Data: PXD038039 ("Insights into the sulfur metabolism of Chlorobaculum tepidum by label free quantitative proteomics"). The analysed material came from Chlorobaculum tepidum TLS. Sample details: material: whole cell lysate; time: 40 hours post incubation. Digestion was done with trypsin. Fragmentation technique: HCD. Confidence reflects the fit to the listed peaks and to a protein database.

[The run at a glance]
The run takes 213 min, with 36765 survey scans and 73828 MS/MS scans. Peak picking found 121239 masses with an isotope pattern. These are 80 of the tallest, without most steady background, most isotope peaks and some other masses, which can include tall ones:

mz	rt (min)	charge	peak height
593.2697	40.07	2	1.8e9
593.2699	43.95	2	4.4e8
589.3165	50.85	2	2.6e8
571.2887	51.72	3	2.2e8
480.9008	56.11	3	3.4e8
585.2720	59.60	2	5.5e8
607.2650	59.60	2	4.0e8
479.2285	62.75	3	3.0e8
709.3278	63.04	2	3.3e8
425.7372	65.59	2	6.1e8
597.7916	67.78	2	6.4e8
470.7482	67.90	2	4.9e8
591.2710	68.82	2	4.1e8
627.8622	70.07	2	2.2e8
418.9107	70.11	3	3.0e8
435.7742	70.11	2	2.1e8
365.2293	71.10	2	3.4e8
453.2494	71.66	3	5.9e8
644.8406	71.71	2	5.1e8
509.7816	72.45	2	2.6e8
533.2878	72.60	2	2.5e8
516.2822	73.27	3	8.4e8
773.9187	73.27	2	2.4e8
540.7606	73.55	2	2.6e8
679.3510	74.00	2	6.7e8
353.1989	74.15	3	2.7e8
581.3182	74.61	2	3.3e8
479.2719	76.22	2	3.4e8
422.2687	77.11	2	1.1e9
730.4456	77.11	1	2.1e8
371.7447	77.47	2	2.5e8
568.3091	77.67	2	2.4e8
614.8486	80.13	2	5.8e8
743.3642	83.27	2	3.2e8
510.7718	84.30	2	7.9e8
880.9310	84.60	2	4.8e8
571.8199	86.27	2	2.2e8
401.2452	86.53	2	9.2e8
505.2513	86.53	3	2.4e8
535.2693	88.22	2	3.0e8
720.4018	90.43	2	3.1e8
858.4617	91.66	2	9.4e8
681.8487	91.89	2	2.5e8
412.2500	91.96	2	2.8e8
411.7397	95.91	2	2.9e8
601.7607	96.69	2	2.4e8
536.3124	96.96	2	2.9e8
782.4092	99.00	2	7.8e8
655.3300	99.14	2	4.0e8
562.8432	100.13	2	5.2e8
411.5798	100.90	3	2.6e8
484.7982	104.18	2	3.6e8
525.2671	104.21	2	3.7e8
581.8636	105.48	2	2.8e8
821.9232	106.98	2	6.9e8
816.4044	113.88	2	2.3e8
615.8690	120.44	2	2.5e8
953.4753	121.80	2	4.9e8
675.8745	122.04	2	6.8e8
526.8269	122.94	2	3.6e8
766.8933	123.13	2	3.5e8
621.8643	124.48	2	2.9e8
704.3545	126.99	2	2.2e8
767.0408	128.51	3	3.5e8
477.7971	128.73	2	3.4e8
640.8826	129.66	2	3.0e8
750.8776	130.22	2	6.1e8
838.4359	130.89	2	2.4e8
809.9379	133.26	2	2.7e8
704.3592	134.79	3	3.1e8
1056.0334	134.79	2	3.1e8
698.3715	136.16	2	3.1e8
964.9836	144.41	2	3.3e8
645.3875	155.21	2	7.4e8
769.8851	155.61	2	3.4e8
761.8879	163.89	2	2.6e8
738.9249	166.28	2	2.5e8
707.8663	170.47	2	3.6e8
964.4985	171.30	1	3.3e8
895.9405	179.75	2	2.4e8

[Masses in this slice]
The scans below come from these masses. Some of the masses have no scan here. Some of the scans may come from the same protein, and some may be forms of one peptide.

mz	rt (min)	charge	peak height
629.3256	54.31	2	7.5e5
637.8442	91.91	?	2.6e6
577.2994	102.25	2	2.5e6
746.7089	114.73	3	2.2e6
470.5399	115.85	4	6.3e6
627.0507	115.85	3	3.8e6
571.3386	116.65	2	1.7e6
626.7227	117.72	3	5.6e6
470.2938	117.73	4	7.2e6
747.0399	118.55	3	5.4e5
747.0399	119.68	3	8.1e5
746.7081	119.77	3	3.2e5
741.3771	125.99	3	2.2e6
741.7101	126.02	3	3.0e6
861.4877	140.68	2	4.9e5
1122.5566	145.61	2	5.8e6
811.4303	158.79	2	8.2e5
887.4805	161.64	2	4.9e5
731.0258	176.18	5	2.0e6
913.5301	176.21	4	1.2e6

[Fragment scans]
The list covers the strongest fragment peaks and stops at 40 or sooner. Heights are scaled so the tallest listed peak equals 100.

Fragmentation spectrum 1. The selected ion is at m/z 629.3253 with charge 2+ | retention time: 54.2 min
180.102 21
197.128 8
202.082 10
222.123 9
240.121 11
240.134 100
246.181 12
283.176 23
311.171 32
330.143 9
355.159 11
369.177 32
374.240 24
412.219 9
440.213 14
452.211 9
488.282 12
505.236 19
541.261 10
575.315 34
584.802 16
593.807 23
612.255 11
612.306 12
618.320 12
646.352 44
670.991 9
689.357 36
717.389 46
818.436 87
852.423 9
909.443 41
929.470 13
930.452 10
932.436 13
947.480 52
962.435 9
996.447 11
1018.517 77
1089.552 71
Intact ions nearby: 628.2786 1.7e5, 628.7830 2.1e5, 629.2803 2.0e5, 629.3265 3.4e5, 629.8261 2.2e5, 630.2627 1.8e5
Labelled peaks: y2 at 246.181, y4 at 374.240, y5 at 488.282, y6 at 575.315, y7 at 646.352, y8 at 717.389, y9 at 818.436, y10 at 947.480, y11 at 1018.517, y12 at 1089.552, y13++ at 593.807, b3 at 240.134, b4 at 311.171, b5 at 440.213, b6 at 541.261, y10-H2O at 929.470, y10-NH3 at 930.452, y13-H2O++ at 584.802, b3-H2O at 222.123, a4 at 283.176, a5 at 412.219, internal-SN at 202.082, internal-ASNG at 330.143, internal-PAAE at 369.177
Best match: APAAETAASNGAVK
Assignment confidence: secure
Source protein: Phosphate-binding protein (CT0895, Q8KDZ9)

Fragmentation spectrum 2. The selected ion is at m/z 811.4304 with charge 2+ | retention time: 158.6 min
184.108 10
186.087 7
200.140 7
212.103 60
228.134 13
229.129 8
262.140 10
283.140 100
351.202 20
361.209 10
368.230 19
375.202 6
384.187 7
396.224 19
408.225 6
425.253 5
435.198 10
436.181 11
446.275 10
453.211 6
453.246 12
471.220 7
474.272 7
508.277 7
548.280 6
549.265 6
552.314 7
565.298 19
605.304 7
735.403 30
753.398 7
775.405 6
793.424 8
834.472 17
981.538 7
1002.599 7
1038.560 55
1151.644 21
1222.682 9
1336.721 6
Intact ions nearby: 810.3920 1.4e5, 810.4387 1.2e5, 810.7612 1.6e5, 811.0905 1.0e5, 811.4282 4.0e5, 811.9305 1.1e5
Labelled peaks: y2 at 262.140, y3 at 361.209, y4 at 508.277, y5 at 565.298, y7 at 735.403, y8 at 834.472, y9 at 981.538, y10 at 1038.560, y11 at 1151.644, y12 at 1222.682, y13 at 1336.721, b5 at 471.220, b5-H2O at 453.211, internal-GLG at 228.134, internal-PNA at 283.140, internal-GLGF at 375.202, internal-TPNA at 384.187, internal-PNAI at 396.224, internal-PNAIG at 453.246
Best match: STPNAIGFVGLGFVDK
Assignment confidence: secure
Source protein: Phosphate-binding protein (CT0895, Q8KDZ9)

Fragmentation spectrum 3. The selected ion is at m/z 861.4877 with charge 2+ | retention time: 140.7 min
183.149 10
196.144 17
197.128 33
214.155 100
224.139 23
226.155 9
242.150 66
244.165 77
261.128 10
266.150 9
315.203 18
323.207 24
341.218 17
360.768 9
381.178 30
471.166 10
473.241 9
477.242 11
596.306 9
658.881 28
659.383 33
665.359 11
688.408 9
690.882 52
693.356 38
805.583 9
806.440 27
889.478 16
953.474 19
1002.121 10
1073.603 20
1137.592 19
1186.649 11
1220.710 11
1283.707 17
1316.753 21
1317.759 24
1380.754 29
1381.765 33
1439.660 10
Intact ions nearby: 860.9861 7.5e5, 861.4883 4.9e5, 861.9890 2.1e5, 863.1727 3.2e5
Labelled peaks: no assignments
Best match: unassigned
Some peaks fit a peptide that may have been co-isolated: QIVPPADVNVIM[+15.9949]IAPK, 2+, precursor 860.99. Ions: b2 at 242.150, y2 at 244.165, y3 at 315.203, b3 at 341.218, y6 at 688.408, y11 at 1186.649, y12 at 1283.707, y13 at 1380.754

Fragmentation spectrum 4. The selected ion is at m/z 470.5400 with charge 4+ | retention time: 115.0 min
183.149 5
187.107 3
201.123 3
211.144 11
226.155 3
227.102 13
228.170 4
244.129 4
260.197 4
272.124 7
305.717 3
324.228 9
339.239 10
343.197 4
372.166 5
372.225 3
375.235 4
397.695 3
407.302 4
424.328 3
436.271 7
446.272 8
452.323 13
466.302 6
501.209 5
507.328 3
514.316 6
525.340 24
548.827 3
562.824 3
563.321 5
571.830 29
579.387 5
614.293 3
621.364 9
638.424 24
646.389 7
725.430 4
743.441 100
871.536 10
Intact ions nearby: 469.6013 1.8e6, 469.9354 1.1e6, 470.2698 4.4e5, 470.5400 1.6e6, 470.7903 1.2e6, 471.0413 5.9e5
Labelled peaks: y3 at 375.235, y4 at 446.272, y6 at 646.389, y7 at 743.441, y7++ at 372.225, y8 at 871.536, y8++ at 436.271, y10++ at 514.316, y11++ at 571.830, y12++ at 621.364, b2 at 187.107, b5 at 525.340, b6 at 638.424, y7-H2O at 725.430, y11-H2O++ at 562.824, y11-NH3++ at 563.321, b5-H2O at 507.328, internal-PL-CO at 183.149, internal-SI at 201.123, internal-PL at 211.144, internal-KP at 226.155, internal-VK at 228.170, internal-VN[+0.9840]G at 272.124, internal-PLI at 324.228, internal-KPL at 339.239, internal-KPLI at 452.323
Best match: SVKPLIVN[+0.9840]GVKPSIATVR
Assignment confidence: secure
Source protein: Phosphate-binding protein (CT0895, Q8KDZ9)

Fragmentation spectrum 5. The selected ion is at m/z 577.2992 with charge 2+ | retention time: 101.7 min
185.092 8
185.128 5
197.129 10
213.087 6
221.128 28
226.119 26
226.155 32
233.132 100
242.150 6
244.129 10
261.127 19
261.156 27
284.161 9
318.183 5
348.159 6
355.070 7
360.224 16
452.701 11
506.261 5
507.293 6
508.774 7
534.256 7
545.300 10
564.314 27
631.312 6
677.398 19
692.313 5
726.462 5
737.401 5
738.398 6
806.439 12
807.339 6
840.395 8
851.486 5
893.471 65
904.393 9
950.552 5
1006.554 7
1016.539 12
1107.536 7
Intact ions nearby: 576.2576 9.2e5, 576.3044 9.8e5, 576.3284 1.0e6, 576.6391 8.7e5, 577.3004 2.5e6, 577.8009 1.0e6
Labelled peaks: y2 at 261.156, y3 at 360.224, y4 at 507.293, y5 at 564.314, y6 at 677.398, y7 at 806.439, y8 at 893.471, y9 at 1006.554, b2 at 261.127, b3 at 348.159, y2-NH3 at 244.129, b2-CH4SO at 197.129, b3-CH4SO at 284.161, a2 at 233.132, precursor-CH4SO++ at 545.300, internal-LGF at 318.183
Best match: M[+15.9949]ISELGFVNK
Assignment confidence: secure
Source protein: Phosphate-binding protein (CT0895, Q8KDZ9)

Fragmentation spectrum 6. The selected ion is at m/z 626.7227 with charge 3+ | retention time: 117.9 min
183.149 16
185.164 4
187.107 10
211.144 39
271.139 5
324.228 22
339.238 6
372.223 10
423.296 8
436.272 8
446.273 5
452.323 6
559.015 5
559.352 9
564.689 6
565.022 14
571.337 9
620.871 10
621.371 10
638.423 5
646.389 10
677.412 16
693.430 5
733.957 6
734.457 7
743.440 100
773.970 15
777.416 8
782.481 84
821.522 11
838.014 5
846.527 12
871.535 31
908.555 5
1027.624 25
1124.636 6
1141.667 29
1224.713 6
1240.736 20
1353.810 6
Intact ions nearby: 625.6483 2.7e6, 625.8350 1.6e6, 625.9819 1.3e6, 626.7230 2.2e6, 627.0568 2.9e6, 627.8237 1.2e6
Compared with scan 4, the neutral mass is about 0.98 Da lighter. The peaks in common include that scan's b2, b6, y4, y6, y7, y7++, y8 and y8++. Shifted by that mass, divided by the ion's charge: that scan's y11++ to 571.337, y12++ to 620.871.
Labelled peaks: y4 at 446.273, y5 at 559.352, y6 at 646.389, y7 at 743.440, y7++ at 372.223, y8 at 871.535, y8++ at 436.272, y10 at 1027.624, y11 at 1141.667, y11++ at 571.337, y12 at 1240.736, y12++ at 620.871, y13 at 1353.810, y13++ at 677.412, y14++ at 733.957, y15++ at 782.481, y16++ at 846.527, y16+++ at 564.689, b2 at 187.107, b6 at 638.423, b9 at 908.555, y11-NH3 at 1124.636, y15-NH3++ at 773.970, y16-NH3++ at 838.014, internal-PL-CO at 183.149, internal-PL at 211.144, internal-VNG at 271.139, internal-PLI at 324.228, internal-KPL at 339.238, internal-PLIV at 423.296, internal-KPLI at 452.323, y12++ isotope at 621.371, y14++ isotope at 734.457
Best match: SVKPLIVNGVKPSIATVR
Assignment confidence: secure
Source protein: Phosphate-binding protein (CT0895, Q8KDZ9)

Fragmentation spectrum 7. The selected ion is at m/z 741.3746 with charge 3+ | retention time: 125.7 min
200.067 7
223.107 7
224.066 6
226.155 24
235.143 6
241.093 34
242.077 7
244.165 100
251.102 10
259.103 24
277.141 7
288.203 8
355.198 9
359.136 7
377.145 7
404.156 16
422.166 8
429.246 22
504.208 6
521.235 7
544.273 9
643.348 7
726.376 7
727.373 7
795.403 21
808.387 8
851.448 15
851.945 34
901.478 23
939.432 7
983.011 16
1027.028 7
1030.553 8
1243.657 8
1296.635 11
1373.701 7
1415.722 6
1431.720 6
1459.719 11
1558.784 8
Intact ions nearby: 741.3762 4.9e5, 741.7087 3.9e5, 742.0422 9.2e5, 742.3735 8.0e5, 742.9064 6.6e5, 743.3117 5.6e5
Labelled peaks: y2 at 244.165, y4 at 429.246, y12++ at 726.376, y14++ at 851.448, b3 at 259.103, b4 at 422.166, b5 at 521.235, b12 at 1415.722, y2-H2O at 226.155, y3-NH3 at 355.198, b3-H2O at 241.093, b3-NH3 at 242.077, b4-H2O at 404.156, b5-NH3 at 504.208, internal-SY-CO at 223.107, internal-SY at 251.102
Best match: NGSYVLHRPLFMYTNGQPK
Assignment confidence: probable
Source protein: Phosphate-binding protein (CT0895, Q8KDZ9)

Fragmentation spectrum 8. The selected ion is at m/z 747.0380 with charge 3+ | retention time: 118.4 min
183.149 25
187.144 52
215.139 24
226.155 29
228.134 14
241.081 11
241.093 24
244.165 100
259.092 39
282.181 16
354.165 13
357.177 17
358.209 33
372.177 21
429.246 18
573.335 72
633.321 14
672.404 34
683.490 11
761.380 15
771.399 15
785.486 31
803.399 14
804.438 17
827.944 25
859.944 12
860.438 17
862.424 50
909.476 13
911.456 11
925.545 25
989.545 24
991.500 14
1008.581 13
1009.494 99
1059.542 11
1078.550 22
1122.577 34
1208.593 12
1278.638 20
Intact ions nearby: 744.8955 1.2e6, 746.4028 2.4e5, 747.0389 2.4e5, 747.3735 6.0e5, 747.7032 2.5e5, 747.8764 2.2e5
Against scan 7, the neutral mass is about 16.99 Da heavier. The peaks in common include scan 7's y2 and y4. Shifted by that mass, divided by the ion's charge: that scan's y14++ to 859.944.
Labelled peaks: y2 at 244.165, y4 at 429.246, y13++ at 803.399, y14++ at 859.944, y15++ at 909.476, y2-H2O at 226.155, y13-CH4SO++ at 771.399, y14-CH4SO++ at 827.944, b3-H2O at 241.093, y14++ isotope at 860.438
Best match: NGSYVLHRPLFM[+15.9949]YTN[+0.9840]GQPK
Assignment confidence: favoured
Source protein: Phosphate-binding protein (CT0895, Q8KDZ9), if the peptide is right

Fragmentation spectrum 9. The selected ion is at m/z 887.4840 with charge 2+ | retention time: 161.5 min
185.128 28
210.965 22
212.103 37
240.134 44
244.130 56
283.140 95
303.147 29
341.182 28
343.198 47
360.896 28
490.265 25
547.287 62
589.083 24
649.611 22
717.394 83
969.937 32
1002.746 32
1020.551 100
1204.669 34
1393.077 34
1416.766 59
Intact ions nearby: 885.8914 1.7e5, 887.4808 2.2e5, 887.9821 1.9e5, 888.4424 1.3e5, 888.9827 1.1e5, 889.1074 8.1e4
Labelled peaks: y2 at 244.130, y3 at 343.198, y4 at 490.265, y5 at 547.287, y7 at 717.394, y10 at 1020.551, y12 at 1204.669, b3-H2O at 240.134, b4-H2O at 341.182, internal-AI at 185.128, internal-PN at 212.103, internal-PNA at 283.140
Best match: VASTPNAIGFVGLGFVD[-18.0106]K
Assignment confidence: uncertain
Source protein: Phosphate-binding protein (CT0895, Q8KDZ9), if the peptide is right

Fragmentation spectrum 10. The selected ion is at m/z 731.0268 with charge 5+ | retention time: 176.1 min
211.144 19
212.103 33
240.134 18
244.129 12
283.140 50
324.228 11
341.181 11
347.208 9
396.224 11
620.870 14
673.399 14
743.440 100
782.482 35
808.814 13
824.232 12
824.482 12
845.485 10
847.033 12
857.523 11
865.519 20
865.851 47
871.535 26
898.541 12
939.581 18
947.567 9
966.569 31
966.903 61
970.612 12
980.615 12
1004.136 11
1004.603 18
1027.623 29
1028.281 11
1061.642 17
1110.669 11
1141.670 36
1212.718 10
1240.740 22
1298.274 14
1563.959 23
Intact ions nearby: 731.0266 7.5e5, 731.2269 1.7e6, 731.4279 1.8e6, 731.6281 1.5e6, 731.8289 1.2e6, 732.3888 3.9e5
Relative to scan 6, this peptide measures about 1772.95 Da heavier. Shared peaks include scan 6's y7, y8, y10, y11, y12, y12++ and y15++.
Labelled peaks: y7 at 743.440, y8 at 871.535, y9 at 970.612, y10 at 1027.623, y11 at 1141.670, y12 at 1240.740, y12++ at 620.870, y15 at 1563.959, y15++ at 782.482, y18++ at 939.581, y21++ at 1110.669, y23++ at 1212.718, y23+++ at 808.814, y25+++ at 865.519, y26+++ at 898.541, y27+++ at 947.567, y28+++ at 966.569, b3-H2O at 240.134, b4-H2O at 341.181, internal-PL at 211.144, internal-PN at 212.103, internal-DK at 244.129, internal-PNA at 283.140, internal-PLI at 324.228, internal-PNAI at 396.224, y25+++ isotope at 865.851, y28+++ isotope at 966.903
Best match: VASTPNAIGFVGLGFVDKSVKPLIVNGVKPSIATVR
Assignment confidence: probable
Source protein: Phosphate-binding protein (CT0895, Q8KDZ9)

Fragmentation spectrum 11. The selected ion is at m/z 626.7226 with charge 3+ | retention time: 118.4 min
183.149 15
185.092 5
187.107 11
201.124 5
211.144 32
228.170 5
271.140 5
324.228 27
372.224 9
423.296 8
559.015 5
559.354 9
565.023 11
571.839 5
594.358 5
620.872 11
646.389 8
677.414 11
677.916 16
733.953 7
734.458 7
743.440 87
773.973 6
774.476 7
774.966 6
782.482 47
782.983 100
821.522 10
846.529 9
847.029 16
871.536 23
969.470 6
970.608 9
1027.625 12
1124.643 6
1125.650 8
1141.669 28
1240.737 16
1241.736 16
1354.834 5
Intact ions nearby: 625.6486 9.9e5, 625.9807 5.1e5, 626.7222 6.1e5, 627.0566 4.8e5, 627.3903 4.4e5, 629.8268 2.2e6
The same precursor as scan 6. Recurring here: scan 6's y10, y11, y12, y12++, y13++, y14++, y15++ and y16++.
Labelled peaks: y5 at 559.354, y6 at 646.389, y7 at 743.440, y7++ at 372.224, y8 at 871.536, y9 at 970.608, y10 at 1027.625, y11 at 1141.669, y12 at 1240.737, y12++ at 620.872, y13++ at 677.414, y14++ at 733.953, y15++ at 782.482, y16++ at 846.529, b2 at 187.107, y11-NH3 at 1124.643, y15-NH3++ at 773.973, internal-PL-CO at 183.149, internal-PS at 185.092, internal-SI at 201.124, internal-PL at 211.144, internal-VK at 228.170, internal-VNG at 271.140, internal-PLI at 324.228, internal-PLIV at 423.296, internal-PLIVNG at 594.358, y13++ isotope at 677.916, y14++ isotope at 734.458, y15-NH3++ isotope at 774.476, y16++ isotope at 847.029, y11-NH3 isotope at 1125.650, y12 isotope at 1241.736
Best match: SVKPLIVNGVKPSIATVR
Assignment confidence: secure
Source protein: Phosphate-binding protein (CT0895, Q8KDZ9)

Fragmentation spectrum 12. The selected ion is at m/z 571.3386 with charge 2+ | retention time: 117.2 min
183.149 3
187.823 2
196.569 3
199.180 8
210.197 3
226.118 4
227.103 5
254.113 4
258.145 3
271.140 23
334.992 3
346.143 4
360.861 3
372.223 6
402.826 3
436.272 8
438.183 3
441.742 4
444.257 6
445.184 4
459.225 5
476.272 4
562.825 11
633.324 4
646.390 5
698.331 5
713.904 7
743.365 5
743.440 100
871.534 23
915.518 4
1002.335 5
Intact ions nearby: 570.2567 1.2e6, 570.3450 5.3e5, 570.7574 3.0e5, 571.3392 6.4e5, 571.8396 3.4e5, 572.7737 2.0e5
Against scan 11, this peptide measures about 736.48 Da lighter. Recurring here: that scan's y6, y7, y7++ and y8.
Labelled peaks: y6 at 646.390, y7 at 743.440, y7++ at 372.223, y8 at 871.534, y8++ at 436.272, b3 at 271.140, b3-NH3 at 254.113, precursor-NH3++ at 562.825
Best match: NGVKPSIATVR
Assignment confidence: favoured
Source protein: Phosphate-binding protein (CT0895, Q8KDZ9), if the peptide is right

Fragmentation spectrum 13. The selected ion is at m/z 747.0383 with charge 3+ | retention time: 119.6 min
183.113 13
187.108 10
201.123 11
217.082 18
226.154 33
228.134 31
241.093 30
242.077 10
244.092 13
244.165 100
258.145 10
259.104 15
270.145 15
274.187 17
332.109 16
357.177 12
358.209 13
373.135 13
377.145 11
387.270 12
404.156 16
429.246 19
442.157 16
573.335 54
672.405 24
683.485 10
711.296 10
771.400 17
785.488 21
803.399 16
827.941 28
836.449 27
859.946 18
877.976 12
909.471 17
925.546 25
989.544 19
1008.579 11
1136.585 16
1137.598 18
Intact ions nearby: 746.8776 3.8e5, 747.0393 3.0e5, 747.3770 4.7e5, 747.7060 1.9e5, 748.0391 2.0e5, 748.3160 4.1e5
Against scan 7, the neutral mass is about 16.99 Da heavier. Recurring here: scan 7's b3, y2 and y4. Shifted by that mass, divided by the ion's charge: scan 7's y14++ to 859.946.
Labelled peaks: y2 at 244.165, y4 at 429.246, y13++ at 803.399, y14++ at 859.946, y15++ at 909.471, b3 at 259.104, y2-H2O at 226.154, y13-CH4SO++ at 771.400, y14-CH4SO++ at 827.941, b3-H2O at 241.093, b3-NH3 at 242.077, b4-H2O at 404.156
Best match: NGSYVLHRPLFM[+15.9949]YTN[+0.9840]GQPK
Assignment confidence: probable
Source protein: Phosphate-binding protein (CT0895, Q8KDZ9)

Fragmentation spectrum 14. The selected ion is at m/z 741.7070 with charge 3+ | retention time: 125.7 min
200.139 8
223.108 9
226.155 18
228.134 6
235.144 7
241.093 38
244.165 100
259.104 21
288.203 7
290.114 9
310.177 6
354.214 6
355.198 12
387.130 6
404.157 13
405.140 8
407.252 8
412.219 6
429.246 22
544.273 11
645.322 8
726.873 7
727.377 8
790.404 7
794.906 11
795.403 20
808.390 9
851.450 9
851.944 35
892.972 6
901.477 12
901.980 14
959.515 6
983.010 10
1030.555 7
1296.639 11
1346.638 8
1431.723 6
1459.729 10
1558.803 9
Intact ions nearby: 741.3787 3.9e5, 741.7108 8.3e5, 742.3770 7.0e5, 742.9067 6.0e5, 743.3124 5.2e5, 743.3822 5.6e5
Against scan 7, this peptide measures about 1.00 Da heavier. The peaks in common include scan 7's b3, y2 and y4. Shifted by that mass, divided by the ion's charge: that scan's y12++ to 726.873, y14++ to 851.944.
Labelled peaks: y2 at 244.165, y4 at 429.246, y5 at 544.273, y6 at 645.322, y7 at 808.390, y11 at 1296.639, y12++ at 726.873, y13++ at 795.403, y14++ at 851.944, y15++ at 901.477, y16++ at 983.010, b3 at 259.104, y2-H2O at 226.155, y3-H2O at 354.214, y3-NH3 at 355.198, y4-NH3 at 412.219, y15-NH3++ at 892.972, b3-H2O at 241.093, b4-H2O at 404.157, b4-NH3 at 405.140, internal-LHR at 407.252, y12++ isotope at 727.377, y15++ isotope at 901.980
Best match: NGSYVLHRPLFMYTN[+0.9840]GQPK
Assignment confidence: secure
Source protein: Phosphate-binding protein (CT0895, Q8KDZ9)

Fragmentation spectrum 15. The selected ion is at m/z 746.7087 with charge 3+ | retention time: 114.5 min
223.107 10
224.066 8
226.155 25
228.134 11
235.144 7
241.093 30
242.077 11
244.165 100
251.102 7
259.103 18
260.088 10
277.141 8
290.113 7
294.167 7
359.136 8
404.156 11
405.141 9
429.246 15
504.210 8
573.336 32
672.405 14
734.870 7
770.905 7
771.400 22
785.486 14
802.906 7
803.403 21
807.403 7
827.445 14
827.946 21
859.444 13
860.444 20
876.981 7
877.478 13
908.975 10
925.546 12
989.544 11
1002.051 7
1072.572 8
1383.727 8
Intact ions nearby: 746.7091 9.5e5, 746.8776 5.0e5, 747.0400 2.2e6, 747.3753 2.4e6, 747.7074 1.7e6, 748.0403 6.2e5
Relative to scan 13, the neutral mass is about 0.99 Da lighter. The peaks in common include scan 13's b3, y2 and y4. Shifted by that mass, divided by the ion's charge: scan 13's y13++ to 802.906, y14++ to 859.444, y15++ to 908.975.
Labelled peaks: y2 at 244.165, y4 at 429.246, y7 at 807.403, y13++ at 802.906, y14++ at 859.444, y15++ at 908.975, b3 at 259.103, y2-H2O at 226.155, y13-CH4SO++ at 770.905, y14-CH4SO++ at 827.445, y15-CH4SO++ at 876.981, b3-H2O at 241.093, b3-NH3 at 242.077, b4-H2O at 404.156, b4-NH3 at 405.141, b5-NH3 at 504.210, internal-SY-CO at 223.107, internal-SY at 251.102, internal-HR at 294.167, y14-CH4SO++ isotope at 827.946, y15-CH4SO++ isotope at 877.478
Best match: NGSYVLHRPLFM[+15.9949]YTNGQPK
Assignment confidence: probable
Source protein: Phosphate-binding protein (CT0895, Q8KDZ9)

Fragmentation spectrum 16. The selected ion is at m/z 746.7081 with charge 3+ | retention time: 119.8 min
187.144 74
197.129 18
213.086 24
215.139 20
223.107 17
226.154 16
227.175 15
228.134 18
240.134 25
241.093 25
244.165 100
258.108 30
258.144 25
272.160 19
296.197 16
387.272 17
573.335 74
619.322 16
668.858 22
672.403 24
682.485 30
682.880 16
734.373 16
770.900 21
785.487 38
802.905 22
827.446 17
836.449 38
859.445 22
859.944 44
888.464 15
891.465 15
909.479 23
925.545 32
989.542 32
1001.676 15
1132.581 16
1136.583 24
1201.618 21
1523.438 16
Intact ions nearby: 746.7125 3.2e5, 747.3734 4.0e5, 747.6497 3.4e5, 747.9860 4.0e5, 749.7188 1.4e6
The same precursor as scan 15, but 5 min later. The peaks in common include that scan's y2, y13++ and y14++.
Labelled peaks: y2 at 244.165, y12++ at 734.373, y13++ at 802.905, y14++ at 859.445, y2-H2O at 226.154, y13-CH4SO++ at 770.900, y14-CH4SO++ at 827.446, b3-H2O at 241.093, b8-H2O at 909.479, y14++ isotope at 859.944
Best match: NGSYVLHRPLFM[+15.9949]YTNGQPK
Assignment confidence: uncertain
Source protein: Phosphate-binding protein (CT0895, Q8KDZ9), if the peptide is right
Probably mixed in: LNEM[+15.9949]GM[+15.9949]LVGEIVR, 2+, precursor 746.88. Ions: b2 at 228.134, y3 at 387.272, y5 at 573.335, y6 at 672.403, y7 at 785.487, y9 at 989.542, y10 at 1136.583

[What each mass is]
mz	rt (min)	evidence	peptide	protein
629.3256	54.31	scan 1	APAAETAASNGAVK	Phosphate-binding protein (Q8KDZ9)
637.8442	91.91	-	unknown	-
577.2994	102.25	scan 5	M[+15.9949]ISELGFVNK	Phosphate-binding protein (Q8KDZ9)
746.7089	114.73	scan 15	NGSYVLHRPLFM[+15.9949]YTNGQPK	Phosphate-binding protein (Q8KDZ9)
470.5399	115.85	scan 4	SVKPLIVN[+0.9840]GVKPSIATVR	Phosphate-binding protein (Q8KDZ9)
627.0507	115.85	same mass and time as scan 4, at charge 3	SVKPLIVN[+0.9840]GVKPSIATVR	Phosphate-binding protein (Q8KDZ9)
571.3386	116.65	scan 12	NGVKPSIATVR (uncertain)	Phosphate-binding protein (Q8KDZ9), if the peptide is right
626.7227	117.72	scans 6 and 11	SVKPLIVNGVKPSIATVR	Phosphate-binding protein (Q8KDZ9)
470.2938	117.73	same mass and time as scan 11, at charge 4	SVKPLIVNGVKPSIATVR	Phosphate-binding protein (Q8KDZ9)
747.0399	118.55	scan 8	NGSYVLHRPLFM[+15.9949]YTN[+0.9840]GQPK (uncertain)	Phosphate-binding protein (Q8KDZ9), if the peptide is right
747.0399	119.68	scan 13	NGSYVLHRPLFM[+15.9949]YTN[+0.9840]GQPK	Phosphate-binding protein (Q8KDZ9)
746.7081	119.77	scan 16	NGSYVLHRPLFM[+15.9949]YTNGQPK (uncertain)	Phosphate-binding protein (Q8KDZ9), if the peptide is right
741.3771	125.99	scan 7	NGSYVLHRPLFMYTNGQPK	Phosphate-binding protein (Q8KDZ9)
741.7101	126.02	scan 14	NGSYVLHRPLFMYTN[+0.9840]GQPK	Phosphate-binding protein (Q8KDZ9)
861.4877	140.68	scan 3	unknown	-
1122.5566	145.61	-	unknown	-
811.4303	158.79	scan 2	STPNAIGFVGLGFVDK	Phosphate-binding protein (Q8KDZ9)
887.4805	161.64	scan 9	VASTPNAIGFVGLGFVD[-18.0106]K (only a guess)	Phosphate-binding protein (Q8KDZ9), if the peptide is right
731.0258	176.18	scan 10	VASTPNAIGFVGLGFVDKSVKPLIVNGVKPSIATVR	Phosphate-binding protein (Q8KDZ9)
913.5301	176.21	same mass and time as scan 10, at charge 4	VASTPNAIGFVGLGFVDKSVKPLIVNGVKPSIATVR	Phosphate-binding protein (Q8KDZ9)

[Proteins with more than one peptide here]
- Scans 1, 2, 4, 5, 6, 7, 10, 11, 13, 14 and 15: 6 peptides of Phosphate-binding protein (CT0895, Q8KDZ9). These scans cover residues 173-186, 189-243 and 261-270 of its 270 residues. Scans 8, 9, 12 and 16 may belong here too.